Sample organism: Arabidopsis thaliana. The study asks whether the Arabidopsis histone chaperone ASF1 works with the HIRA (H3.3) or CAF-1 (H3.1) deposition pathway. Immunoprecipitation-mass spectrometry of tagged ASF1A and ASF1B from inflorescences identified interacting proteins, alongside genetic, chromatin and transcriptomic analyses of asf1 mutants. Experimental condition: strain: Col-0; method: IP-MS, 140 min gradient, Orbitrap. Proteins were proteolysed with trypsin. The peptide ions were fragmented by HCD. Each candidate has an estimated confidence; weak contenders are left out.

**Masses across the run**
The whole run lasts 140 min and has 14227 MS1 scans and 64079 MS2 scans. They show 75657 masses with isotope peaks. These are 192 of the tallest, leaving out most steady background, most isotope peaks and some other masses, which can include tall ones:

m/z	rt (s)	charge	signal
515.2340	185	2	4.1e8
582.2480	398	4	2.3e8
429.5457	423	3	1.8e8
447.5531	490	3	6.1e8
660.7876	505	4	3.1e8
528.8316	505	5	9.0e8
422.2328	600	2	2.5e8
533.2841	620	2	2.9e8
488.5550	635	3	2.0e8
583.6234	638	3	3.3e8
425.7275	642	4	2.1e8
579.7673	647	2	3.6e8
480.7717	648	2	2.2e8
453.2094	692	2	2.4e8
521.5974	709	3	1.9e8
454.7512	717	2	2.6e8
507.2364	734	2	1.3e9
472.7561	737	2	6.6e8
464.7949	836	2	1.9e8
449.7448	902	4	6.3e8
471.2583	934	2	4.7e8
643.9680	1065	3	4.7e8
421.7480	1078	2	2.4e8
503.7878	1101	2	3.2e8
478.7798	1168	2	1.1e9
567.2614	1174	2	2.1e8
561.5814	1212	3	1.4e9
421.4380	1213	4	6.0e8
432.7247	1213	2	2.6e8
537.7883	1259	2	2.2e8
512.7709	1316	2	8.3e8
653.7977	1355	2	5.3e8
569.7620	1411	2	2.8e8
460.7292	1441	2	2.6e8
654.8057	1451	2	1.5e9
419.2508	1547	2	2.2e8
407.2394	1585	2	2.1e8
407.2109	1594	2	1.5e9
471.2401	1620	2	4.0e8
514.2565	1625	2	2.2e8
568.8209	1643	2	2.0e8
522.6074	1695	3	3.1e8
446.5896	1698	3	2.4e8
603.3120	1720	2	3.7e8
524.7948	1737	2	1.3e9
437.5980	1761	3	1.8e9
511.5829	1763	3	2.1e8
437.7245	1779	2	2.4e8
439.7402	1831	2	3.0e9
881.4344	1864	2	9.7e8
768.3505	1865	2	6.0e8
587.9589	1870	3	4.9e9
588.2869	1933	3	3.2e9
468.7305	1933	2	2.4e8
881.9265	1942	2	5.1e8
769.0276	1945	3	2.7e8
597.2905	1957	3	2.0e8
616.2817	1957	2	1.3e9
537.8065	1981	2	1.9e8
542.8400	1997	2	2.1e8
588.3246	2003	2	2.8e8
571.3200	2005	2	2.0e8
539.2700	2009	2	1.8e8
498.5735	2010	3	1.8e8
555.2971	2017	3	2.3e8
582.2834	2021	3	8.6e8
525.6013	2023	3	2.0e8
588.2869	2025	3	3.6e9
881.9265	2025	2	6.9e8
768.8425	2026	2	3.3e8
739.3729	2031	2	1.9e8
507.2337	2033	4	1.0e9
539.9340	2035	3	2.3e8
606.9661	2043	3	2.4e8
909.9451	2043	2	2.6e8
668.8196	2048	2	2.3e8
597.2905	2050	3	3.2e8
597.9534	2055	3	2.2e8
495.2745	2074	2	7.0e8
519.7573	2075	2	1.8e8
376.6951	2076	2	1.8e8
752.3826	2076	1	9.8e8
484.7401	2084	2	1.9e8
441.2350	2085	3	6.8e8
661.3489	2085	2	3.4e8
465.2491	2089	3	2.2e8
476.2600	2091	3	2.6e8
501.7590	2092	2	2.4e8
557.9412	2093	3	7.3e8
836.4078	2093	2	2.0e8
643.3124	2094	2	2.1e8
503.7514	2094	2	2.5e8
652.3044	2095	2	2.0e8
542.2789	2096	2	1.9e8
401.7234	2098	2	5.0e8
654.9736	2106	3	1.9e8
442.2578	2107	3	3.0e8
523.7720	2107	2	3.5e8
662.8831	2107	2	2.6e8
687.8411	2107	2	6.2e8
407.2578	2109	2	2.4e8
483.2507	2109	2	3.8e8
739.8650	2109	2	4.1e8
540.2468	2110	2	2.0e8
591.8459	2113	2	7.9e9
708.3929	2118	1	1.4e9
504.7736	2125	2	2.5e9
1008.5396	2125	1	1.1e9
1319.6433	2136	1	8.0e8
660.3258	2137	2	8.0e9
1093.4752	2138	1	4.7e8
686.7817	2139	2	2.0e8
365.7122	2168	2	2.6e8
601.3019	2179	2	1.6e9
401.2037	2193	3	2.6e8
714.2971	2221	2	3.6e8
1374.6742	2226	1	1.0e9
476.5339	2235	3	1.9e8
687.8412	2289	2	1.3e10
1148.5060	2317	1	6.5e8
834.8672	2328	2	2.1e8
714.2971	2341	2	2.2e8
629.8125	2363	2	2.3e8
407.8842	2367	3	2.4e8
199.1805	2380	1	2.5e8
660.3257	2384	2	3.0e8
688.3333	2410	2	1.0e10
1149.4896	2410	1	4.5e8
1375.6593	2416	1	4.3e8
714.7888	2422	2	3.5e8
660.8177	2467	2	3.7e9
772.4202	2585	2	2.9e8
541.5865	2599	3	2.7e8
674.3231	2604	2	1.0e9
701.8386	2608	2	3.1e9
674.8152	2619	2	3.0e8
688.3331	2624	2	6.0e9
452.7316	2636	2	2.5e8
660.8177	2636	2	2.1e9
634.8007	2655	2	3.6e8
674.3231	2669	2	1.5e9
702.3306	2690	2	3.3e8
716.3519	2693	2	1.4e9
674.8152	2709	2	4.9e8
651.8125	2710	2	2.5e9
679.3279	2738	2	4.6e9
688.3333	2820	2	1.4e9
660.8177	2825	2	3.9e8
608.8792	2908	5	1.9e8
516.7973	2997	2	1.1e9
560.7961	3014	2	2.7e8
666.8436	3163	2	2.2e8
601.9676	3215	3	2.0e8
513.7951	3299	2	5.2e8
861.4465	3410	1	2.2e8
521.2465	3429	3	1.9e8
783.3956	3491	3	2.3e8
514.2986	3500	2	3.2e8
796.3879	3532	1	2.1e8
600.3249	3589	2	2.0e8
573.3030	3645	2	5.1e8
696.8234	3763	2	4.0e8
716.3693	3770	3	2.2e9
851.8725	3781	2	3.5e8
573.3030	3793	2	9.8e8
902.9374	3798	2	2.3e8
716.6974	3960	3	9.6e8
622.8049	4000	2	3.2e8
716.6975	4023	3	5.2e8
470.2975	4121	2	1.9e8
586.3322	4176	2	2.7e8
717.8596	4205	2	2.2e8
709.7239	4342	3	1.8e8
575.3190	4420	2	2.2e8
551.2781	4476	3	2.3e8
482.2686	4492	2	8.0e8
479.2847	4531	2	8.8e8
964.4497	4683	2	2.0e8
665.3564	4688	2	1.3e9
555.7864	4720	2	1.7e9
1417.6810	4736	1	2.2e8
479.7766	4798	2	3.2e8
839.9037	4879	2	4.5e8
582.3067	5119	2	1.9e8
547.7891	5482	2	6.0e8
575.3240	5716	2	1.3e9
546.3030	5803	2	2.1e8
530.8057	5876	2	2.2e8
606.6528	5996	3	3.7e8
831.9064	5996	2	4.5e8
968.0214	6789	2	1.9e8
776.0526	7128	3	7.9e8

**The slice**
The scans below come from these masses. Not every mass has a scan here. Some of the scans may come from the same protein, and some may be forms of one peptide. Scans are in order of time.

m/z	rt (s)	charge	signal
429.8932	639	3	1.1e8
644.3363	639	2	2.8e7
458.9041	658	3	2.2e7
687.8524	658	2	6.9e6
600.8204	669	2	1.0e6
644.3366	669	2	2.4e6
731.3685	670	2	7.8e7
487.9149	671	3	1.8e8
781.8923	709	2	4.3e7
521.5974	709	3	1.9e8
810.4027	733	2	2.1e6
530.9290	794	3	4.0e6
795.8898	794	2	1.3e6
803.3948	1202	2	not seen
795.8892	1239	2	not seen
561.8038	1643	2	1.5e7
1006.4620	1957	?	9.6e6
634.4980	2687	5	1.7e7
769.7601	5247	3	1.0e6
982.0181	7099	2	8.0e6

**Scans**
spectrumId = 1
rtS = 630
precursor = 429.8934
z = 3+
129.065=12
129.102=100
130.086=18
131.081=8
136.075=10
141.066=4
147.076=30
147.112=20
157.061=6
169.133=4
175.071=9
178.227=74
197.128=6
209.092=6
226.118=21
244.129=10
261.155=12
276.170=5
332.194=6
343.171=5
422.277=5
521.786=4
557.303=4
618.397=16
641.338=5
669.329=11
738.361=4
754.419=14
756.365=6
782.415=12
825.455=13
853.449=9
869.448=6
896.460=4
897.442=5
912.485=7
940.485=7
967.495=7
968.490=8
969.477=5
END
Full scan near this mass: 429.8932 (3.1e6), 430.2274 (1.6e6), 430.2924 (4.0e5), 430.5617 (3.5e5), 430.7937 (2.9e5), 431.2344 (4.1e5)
Peptide matches: {"SSADRPQTLANK": "fairly confident"}
Protein: Is a member of the PF|00364 Biotin-requiring enzymes family (BLP1, Q8VZ68)
Fragment annotation: y1-H2O 129.10, a2 147.08, y1 147.11, y1-NH3 130.09, y2 261.16, y2-NH3 244.13, b2 175.07, y2^2 131.08, y3 332.19, b2-H2O 157.06, int. ADR 343.17, y10^2 557.30, y9^2 521.79

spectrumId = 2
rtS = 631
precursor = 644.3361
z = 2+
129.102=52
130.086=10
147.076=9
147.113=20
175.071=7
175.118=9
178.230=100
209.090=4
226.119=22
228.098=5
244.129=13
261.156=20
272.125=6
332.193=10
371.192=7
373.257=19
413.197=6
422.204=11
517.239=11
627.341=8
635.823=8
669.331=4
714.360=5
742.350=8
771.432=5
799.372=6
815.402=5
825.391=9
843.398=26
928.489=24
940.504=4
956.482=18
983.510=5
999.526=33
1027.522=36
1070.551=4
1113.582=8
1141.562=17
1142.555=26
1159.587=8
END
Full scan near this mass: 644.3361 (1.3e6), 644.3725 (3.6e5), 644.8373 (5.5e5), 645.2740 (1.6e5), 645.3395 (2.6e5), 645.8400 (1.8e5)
Same neutral mass as scan 1, at another charge and at about the same time. The peaks in common include that scan's b2, y1, y2 and y3.
Peptide matches: {"SSADRPQTLANK": "confident"}
Protein: Is a member of the PF|00364 Biotin-requiring enzymes family (BLP1, Q8VZ68)
Fragment annotation: y1-H2O 129.10, b10 1027.52, a10 999.53, b8 843.40, a9 928.49, int. PQ 226.12, y1 147.11, y2 261.16, b9 956.48, b11 1141.56, y2-NH3 244.13, b5 517.24, b8^2 422.20, y1-NH3 130.09, y3 332.19, b8-H2O 825.39, a2 147.08, b7 742.35, p-NH3^2 635.82, b2 175.07, b8-H2O^2 413.20, y7 771.43, a8 815.40, b3-H2O 228.10, a7 714.36

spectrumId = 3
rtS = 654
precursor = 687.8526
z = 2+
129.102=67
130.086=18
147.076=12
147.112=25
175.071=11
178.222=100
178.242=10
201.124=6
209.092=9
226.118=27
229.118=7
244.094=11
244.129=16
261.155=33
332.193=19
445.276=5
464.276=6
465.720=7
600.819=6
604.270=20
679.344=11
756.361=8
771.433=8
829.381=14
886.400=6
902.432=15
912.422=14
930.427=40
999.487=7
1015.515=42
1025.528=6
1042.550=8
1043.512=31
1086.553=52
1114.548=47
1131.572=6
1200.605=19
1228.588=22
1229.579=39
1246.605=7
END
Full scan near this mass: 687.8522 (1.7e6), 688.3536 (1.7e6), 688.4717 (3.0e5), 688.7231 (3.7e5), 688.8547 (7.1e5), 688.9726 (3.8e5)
Against scan 1, the neutral mass is about 87.03 Da heavier. Shared peaks include scan 1's b2, y1, y2 and y3. Shifted by that mass, divided by the ion's charge: scan 1's y10^2 to 600.82 (y11^2 here).
Peptide matches: {"SSSADRPQTLANK": "confident"}
Protein: Is a member of the PF|00364 Biotin-requiring enzymes family (BLP1, Q8VZ68)
Fragment annotation: y1-H2O 129.10, a11 1086.55, b11 1114.55, a10 1015.52, b9 930.43, y2 261.16, b10 1043.51, int. PQ 226.12, y1 147.11, b12 1228.59, b6 604.27, y3 332.19, y1-NH3 130.09, y2-NH3 244.13, a9 902.43, b9-H2O 912.42, b8 829.38, a2 147.08, b2 175.07, b3-H2O 244.09, p-NH3^2 679.34, y7 771.43, b9^2 465.72, y9-NH3 1025.53, y8^2 464.28, y11^2 600.82, y4 445.28

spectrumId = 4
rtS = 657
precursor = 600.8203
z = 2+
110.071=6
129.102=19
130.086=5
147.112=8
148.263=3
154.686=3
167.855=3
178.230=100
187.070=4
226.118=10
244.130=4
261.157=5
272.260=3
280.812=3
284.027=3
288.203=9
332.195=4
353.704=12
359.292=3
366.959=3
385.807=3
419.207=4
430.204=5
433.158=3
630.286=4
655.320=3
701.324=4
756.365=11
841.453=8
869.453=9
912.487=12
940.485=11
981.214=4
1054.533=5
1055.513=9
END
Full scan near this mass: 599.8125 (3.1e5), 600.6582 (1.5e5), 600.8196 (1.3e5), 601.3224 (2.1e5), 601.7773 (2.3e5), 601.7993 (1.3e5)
Relative to scan 2, the neutral mass is about 87.03 Da lighter. The peaks in common include scan 2's y1, y2 and y3. Moved by the same mass: scan 2's b5 to 430.20 (b4 here), b7 to 655.32 (b6 here), b8 to 756.37 (b7 here), b9 to 869.45 (b8 here), b10 to 940.49 (b9 here).
Peptide matches: {"SADRPQTLANK": "confident"}
Protein: Is a member of the PF|00364 Biotin-requiring enzymes family (BLP1, Q8VZ68)
Fragment annotation: y1-H2O 129.10, a9 912.49, b9 940.49, b7 756.37, b8 869.45, y1 147.11, a8 841.45, b10 1054.53, b4 430.20, y1-NH3 130.09, y2 261.16, y2-NH3 244.13, y3 332.20, b6 655.32

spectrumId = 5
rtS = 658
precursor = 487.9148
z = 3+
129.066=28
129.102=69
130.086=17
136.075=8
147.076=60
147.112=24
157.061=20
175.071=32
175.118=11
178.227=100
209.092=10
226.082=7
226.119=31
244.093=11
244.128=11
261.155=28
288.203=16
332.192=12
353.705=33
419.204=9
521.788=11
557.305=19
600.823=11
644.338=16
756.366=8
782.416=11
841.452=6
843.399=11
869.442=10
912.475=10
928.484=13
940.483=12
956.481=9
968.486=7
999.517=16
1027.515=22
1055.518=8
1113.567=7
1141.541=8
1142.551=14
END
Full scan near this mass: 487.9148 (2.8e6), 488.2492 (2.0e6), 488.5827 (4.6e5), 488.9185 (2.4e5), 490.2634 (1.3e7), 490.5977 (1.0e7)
Relative to scan 3, this peptide measures about 87.03 Da heavier. Recurring here: scan 3's b2, y1, y2, y3 and y11^2.
Peptide matches: {"SSSSADRPQTLANK": "confident"}
Protein: Is a member of the PF|00364 Biotin-requiring enzymes family (BLP1, Q8VZ68)
Fragment annotation: y1-H2O 129.10, a2 147.08, b2 175.07, y2 261.16, y1 147.11, b2-H2O 157.06, y10^2 557.31, y1-NH3 130.09, y12^2 644.34, y3 332.19, b3-H2O 244.09, y2-NH3 244.13, y9^2 521.79, y11^2 600.82

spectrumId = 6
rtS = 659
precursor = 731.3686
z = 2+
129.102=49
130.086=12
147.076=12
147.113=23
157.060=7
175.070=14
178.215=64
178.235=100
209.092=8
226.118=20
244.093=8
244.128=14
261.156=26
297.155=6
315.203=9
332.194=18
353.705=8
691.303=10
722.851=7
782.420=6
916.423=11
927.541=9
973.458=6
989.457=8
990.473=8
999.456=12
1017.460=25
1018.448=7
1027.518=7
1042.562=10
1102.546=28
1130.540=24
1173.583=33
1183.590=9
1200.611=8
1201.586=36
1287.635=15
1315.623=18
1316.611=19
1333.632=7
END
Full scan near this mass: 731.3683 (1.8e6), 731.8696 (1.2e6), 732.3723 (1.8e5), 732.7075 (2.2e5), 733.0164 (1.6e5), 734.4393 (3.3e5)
The same neutral mass as scan 5, in a different charge state and at about the same time. Recurring here: that scan's b2, y1, y2 and y3.
Peptide matches: {"SSSSADRPQTLANK": "confident"}
Protein: Is a member of the PF|00364 Biotin-requiring enzymes family (BLP1, Q8VZ68)
Fragment annotation: y1-H2O 129.10, b12 1201.59, a12 1173.58, a11 1102.55, y2 261.16, b10 1017.46, b11 1130.54, y1 147.11, int. PQ 226.12, b13 1315.62, y3 332.19, a13 1287.64, b2 175.07, y2-NH3 244.13, y1-NH3 130.09, a2 147.08, b10-H2O 999.46, b9 916.42, b7 691.30, y9 1042.56, y8 927.54, b12-H2O 1183.59, y11 1200.61, b3-H2O 244.09, p-NH3^2 722.85, b2-H2O 157.06

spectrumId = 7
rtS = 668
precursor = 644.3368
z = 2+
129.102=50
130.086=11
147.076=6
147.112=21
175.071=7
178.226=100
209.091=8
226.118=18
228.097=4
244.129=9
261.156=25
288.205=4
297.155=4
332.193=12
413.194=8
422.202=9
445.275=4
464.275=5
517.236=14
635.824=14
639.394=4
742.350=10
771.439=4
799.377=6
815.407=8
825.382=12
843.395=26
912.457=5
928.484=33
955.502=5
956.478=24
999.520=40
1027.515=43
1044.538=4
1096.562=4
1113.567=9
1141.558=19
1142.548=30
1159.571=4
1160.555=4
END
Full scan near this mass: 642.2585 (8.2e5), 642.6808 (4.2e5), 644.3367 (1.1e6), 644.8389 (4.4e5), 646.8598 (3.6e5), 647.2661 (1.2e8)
Same neutral mass as scan 1, at another charge. Recurring here: that scan's b2, y1, y2 and y3.
Peptide matches: {"SSADRPQTLANK": "confident"}
Protein: Is a member of the PF|00364 Biotin-requiring enzymes family (BLP1, Q8VZ68)
Fragment annotation: y1-H2O 129.10, b10 1027.52, a10 999.52, a9 928.48, b8 843.40, y2 261.16, b9 956.48, y1 147.11, b11 1141.56, int. PQ 226.12, b5 517.24, p-NH3^2 635.82, y3 332.19, b8-H2O 825.38, y1-NH3 130.09, b7 742.35, y2-NH3 244.13, b8^2 422.20, a11 1113.57, b8-H2O^2 413.19, b2 175.07, a2 147.08, y8^2 464.28, y4 445.28, y7 771.44, y10-NH3 1096.56, b3-H2O 228.10

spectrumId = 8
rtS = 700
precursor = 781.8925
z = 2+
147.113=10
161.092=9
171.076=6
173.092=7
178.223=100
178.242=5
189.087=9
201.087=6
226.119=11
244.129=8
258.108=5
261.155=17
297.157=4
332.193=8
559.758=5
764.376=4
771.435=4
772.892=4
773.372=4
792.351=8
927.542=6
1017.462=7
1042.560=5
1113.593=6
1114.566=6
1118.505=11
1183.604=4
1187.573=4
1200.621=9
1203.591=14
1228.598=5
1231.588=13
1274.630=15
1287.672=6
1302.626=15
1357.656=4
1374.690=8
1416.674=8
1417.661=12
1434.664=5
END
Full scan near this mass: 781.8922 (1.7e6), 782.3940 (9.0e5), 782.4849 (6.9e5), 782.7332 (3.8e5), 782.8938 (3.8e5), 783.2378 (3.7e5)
Relative to scan 6, the neutral mass is about 101.05 Da heavier. The peaks in common include that scan's y1, y2, y3, y8, y9 and y11. Moved by the same mass: that scan's b7 to 792.35 (b8 here), b9 to 1017.46 (b10 here), b10 to 1118.51 (b11 here), b11 to 1231.59 (b12 here), b12 to 1302.63 (b13 here).
Peptide matches: {"TSSSSADRPQTLANK": "confident"}
Protein: Is a member of the PF|00364 Biotin-requiring enzymes family (BLP1, Q8VZ68)
Fragment annotation: y2 261.16, a13 1274.63, b13 1302.63, a12 1203.59, b12 1231.59, int. PQ 226.12, b11 1118.51, y1 147.11, b2 189.09, y11 1200.62, a2 161.09, y3 332.19, y13 1374.69, y2-NH3 244.13, b14 1416.67, b8 792.35, b10 1017.46, y8 927.54, y10 1113.59, y12 1287.67, b2-H2O 171.08, b3-H2O 258.11, b11^2 559.76, y9 1042.56, y13-NH3 1357.66, p-NH3^2 773.37, p-H2O^2 772.89, y11-NH3 1183.60, y7 771.44

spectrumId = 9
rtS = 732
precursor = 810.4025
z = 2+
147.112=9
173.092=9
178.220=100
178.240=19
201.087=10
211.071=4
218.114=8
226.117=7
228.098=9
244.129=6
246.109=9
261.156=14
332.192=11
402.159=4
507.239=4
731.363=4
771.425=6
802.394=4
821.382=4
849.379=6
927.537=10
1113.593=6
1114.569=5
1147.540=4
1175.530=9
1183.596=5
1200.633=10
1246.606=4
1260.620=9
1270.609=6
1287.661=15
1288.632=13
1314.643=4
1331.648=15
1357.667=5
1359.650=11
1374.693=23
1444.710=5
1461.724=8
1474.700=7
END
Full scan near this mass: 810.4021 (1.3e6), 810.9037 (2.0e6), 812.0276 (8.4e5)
Compared with scan 8, this peptide measures about 57.02 Da heavier. Recurring here: that scan's y2, y3, y7, y8, y10, y11, y12 and y13. Shifted by that mass: that scan's b2 to 246.11, b8 to 849.38, b11 to 1175.53, b13 to 1359.65.
Peptide matches: {"(cam)-TSSSSADRPQTLANK": "fairly confident"}
Protein: Is a member of the PF|00364 Biotin-requiring enzymes family (BLP1, Q8VZ68)
Fragment annotation: y13 1374.69, y12 1287.66, a13 1331.65, y2 261.16, b13 1359.65, y3 332.19, y11 1200.63, y8 927.54, b2-H2O 228.10, y1 147.11, b2 246.11, b11 1175.53, a2 218.11, y14 1461.72, int. PQ 226.12, b8 849.38, y7 771.43, b12-H2O 1270.61, y2-NH3 244.13, y10 1113.59, y11-NH3 1183.60, y14-NH3 1444.71, y13-NH3 1357.67, y14^2 731.36, b4-H2O 402.16

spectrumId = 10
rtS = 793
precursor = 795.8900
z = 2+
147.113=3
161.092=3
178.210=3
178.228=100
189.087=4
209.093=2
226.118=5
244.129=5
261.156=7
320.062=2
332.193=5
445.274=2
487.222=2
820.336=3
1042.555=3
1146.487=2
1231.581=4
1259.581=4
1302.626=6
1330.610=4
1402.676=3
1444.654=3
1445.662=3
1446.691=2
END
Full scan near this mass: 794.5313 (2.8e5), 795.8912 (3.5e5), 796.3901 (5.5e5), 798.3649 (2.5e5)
Peptide matches: {"TSSSS(fo)ADRPQTLANK": "doubtful", "TSS(fo)SSADRPQTLANK": "doubtful", "TSSS(fo)SADRPQTLANK": "doubtful"}
The doubt is over which residue is modified.
Protein: Is a member of the PF|00364 Biotin-requiring enzymes family (BLP1, Q8VZ68)
Fragment annotation, taking the likeliest candidate: y2 261.16, a13 1302.63, y3 332.19, y2-NH3 244.13, b13 1330.61, a12 1231.58, b2 189.09, b12 1259.58, y13 1402.68, b14 13C 1445.66, b8 820.34, a2 161.09, y1 147.11, b14 1444.65, y9 1042.56, b11 1146.49, y4 445.27

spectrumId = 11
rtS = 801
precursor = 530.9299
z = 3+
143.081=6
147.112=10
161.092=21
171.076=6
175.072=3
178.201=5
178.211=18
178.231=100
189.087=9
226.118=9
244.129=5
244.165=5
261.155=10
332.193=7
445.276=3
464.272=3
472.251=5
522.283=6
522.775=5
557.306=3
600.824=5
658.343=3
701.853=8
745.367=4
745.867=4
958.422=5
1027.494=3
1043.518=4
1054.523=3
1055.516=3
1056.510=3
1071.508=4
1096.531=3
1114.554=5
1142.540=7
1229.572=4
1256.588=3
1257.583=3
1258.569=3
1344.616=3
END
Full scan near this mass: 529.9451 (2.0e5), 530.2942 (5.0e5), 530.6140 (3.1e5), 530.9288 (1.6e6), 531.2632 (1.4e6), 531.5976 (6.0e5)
Against scan 8, the neutral mass is about 28.00 Da heavier. The peaks in common include scan 8's b2, y1, y2 and y3.
Peptide matches: {"TSSS(fo)SADRPQTLANK": "leaning", "TSS(fo)SSADRPQTLANK": "doubtful", "TSSSS(fo)ADRPQTLANK": "doubtful"}
The doubt is over which residue is modified.
Protein: Is a member of the PF|00364 Biotin-requiring enzymes family (BLP1, Q8VZ68)
Fragment annotation, taking the likeliest candidate: a2 161.09, y2 261.16, y1 147.11, b2 189.09, y13^2 701.85, y3 332.19, b2-H2O 171.08, y2-NH3 244.13, y11^2 600.82, y14^2 13C 745.87, y14^2 745.37, y8^2 464.27, y12^2 658.34, y4 445.28, y10^2 557.31

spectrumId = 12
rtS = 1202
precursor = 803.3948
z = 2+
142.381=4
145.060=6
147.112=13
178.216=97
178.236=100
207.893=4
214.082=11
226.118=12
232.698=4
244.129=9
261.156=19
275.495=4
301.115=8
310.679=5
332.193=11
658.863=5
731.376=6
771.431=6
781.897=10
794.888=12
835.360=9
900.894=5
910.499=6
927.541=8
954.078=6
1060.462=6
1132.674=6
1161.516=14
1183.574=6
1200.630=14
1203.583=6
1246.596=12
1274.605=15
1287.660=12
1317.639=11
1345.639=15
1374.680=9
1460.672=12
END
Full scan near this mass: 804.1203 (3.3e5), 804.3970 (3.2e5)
Compared with scan 9, the neutral mass is about 14.02 Da lighter. Recurring here: scan 9's y2, y3, y7, y8, y11, y12, y13 and y14^2. Shifted by that mass: scan 9's b8 to 835.36, b11 to 1161.52, b13 to 1345.64.
Peptide matches: {"(carb)-TSSSSADRPQTLANK": "fairly confident"}
Protein: Is a member of the PF|00364 Biotin-requiring enzymes family (BLP1, Q8VZ68)
Fragment annotation: y2 261.16, b12 1274.61, b13 1345.64, b11 1161.52, y11 1200.63, y1 147.11, p-NH3^2 794.89, a12 1246.60, int. PQ 226.12, y12 1287.66, y3 332.19, b2-H2O 214.08, a13 1317.64, y13 1374.68, y2-NH3 244.13, b8 835.36, b3-H2O 301.12, y8 927.54, b1 145.06, y14^2 731.38, y8-NH3 910.50, b10 1060.46, y7 771.43

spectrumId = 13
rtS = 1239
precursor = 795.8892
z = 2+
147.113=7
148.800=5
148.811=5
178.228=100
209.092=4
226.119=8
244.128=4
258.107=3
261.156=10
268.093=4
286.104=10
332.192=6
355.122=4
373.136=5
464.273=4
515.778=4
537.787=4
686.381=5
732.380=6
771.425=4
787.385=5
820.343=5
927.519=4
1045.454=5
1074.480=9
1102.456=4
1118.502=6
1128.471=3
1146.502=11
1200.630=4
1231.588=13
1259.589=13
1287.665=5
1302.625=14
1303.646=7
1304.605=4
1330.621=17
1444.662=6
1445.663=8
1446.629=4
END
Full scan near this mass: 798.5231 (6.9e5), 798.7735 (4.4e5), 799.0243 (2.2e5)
Peptide matches: {"(fo)-TSSSSADRPQTLANK": "doubtful", "TS(fo)SSSADRPQTLANK": "doubtful", "TSS(fo)SSADRPQTLANK": "doubtful", "T(fo)SSSSADRPQTLANK": "doubtful"}
The doubt is over which residue is modified.
Protein: Is a member of the PF|00364 Biotin-requiring enzymes family (BLP1, Q8VZ68)
Fragment annotation, taking the likeliest candidate: b13 1330.62, a13 1302.63, a12 1231.59, b12 1259.59, b11 1146.50, b3-H2O 286.10, y2 261.16, b14 13C 1445.66, y1 147.11, a11 1118.50, y3 332.19, b14 1444.66, y12 1287.67, b10 1045.45, b8 820.34, b4-H2O 373.14, y11 1200.63, y2-NH3 244.13, y8^2 464.27

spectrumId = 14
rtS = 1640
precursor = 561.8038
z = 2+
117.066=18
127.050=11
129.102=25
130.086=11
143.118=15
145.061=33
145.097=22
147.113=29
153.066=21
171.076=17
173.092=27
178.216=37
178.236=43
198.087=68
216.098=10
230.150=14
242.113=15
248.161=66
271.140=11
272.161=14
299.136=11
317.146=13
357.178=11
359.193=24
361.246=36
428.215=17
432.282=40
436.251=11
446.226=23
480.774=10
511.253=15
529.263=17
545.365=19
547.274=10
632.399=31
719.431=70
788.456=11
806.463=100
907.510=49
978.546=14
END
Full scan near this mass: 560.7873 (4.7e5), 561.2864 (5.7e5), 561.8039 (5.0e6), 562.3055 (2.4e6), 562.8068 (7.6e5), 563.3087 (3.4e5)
Peptide matches: {"GSATSSSLAITK": "confident"}
Protein: Is a member of the PF|00364 Biotin-requiring enzymes family (BLP1, Q8VZ68)
Fragment annotation: y8 806.46, y7 719.43, b3-H2O 198.09, y2 248.16, y9 907.51, y4 432.28, y3 361.25, b2 145.06, y6 632.40, y1 147.11, int. AT 173.09, y1-H2O 129.10, int. SSLA 359.19, int. AT-CO 145.10, y5 545.37, a2 117.07, y2-H2O 230.15, y10 978.55, int. SLA 272.16, b4 317.15, y1-NH3 130.09, b4-H2O 299.14, b2-H2O 127.05, y8-H2O 788.46, b3 216.10, y10-H2O^2 480.77

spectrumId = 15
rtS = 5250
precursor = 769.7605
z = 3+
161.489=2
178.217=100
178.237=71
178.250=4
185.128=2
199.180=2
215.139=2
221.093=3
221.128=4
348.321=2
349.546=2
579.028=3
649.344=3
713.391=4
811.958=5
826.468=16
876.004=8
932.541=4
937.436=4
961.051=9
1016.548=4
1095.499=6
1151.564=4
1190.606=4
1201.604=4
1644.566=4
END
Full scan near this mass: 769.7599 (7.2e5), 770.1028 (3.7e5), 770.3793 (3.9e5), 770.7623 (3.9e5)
Peptide matches: {"AADQGLVILQSPTVGYFRRSK as its M+1 isotope": "fairly confident"}
Protein: Is a member of the PF|00364 Biotin-requiring enzymes family (BLP1, Q8VZ68)
Fragment annotation: y14^2 826.47, y17^2 961.05, y15^2 876.00, y16^2 932.54, y12^2 713.39, y11^2 649.34

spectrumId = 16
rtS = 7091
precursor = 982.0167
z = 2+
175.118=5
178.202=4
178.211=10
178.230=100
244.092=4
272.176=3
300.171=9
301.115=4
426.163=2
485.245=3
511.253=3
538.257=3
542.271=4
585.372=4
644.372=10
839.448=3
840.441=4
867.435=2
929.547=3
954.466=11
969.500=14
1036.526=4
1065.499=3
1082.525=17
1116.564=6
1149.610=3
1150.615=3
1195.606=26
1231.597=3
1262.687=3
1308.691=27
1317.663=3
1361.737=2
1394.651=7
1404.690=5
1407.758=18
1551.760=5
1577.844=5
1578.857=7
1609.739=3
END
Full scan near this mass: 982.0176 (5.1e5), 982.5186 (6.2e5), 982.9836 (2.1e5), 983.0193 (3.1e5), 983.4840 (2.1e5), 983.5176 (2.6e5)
Peptide matches: {"AADQGLVILQS(fo)PTVGYFR": "tentative", "AADQGLVILQSPT(fo)VGYFR": "tentative"}
The doubt is over which residue is modified.
Protein: Is a member of the PF|00364 Biotin-requiring enzymes family (BLP1, Q8VZ68)
Fragment annotation, taking the likeliest candidate: y11 1308.69, y10 1195.61, y12 1407.76, y9 1082.53, y8 954.47, y1 175.12, y4 542.27, int. DQG 301.12, b6-H2O 538.26, y3 485.25, y9-NH3 1065.50, b5-NH3 426.16

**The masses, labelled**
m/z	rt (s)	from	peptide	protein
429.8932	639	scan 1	SSADRPQTLANK	BLP1
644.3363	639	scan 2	SSADRPQTLANK	BLP1
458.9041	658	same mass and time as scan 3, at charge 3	SSSADRPQTLANK	BLP1
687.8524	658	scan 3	SSSADRPQTLANK	BLP1
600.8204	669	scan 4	SADRPQTLANK	BLP1
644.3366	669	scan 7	SSADRPQTLANK	BLP1
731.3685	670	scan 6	SSSSADRPQTLANK	BLP1
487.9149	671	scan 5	SSSSADRPQTLANK	BLP1
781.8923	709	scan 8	TSSSSADRPQTLANK	BLP1
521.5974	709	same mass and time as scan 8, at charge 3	TSSSSADRPQTLANK	BLP1
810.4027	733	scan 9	(cam)-TSSSSADRPQTLANK	BLP1
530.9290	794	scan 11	TSSS(fo)SADRPQTLANK (site uncertain)	BLP1
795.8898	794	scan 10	TSSSS(fo)ADRPQTLANK (site uncertain)	BLP1
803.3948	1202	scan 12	(carb)-TSSSSADRPQTLANK	BLP1
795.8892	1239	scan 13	(fo)-TSSSSADRPQTLANK (site uncertain)	BLP1
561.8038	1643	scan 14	GSATSSSLAITK	BLP1
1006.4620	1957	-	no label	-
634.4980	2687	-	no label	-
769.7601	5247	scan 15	AADQGLVILQSPTVGYFRRSK as its M+1 isotope	BLP1
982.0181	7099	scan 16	AADQGLVILQS(fo)PTVGYFR (site uncertain)	BLP1

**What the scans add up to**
- Scans 1, 2, 3, 4, 5, 6, 7, 8, 9, 10, 11, 12, 13, 14, 15 and 16: 8 peptides of Is a member of the PF|00364 Biotin-requiring enzymes family (BLP1, Q8VZ68). These scans cover residues 153-200 of its 274 residues.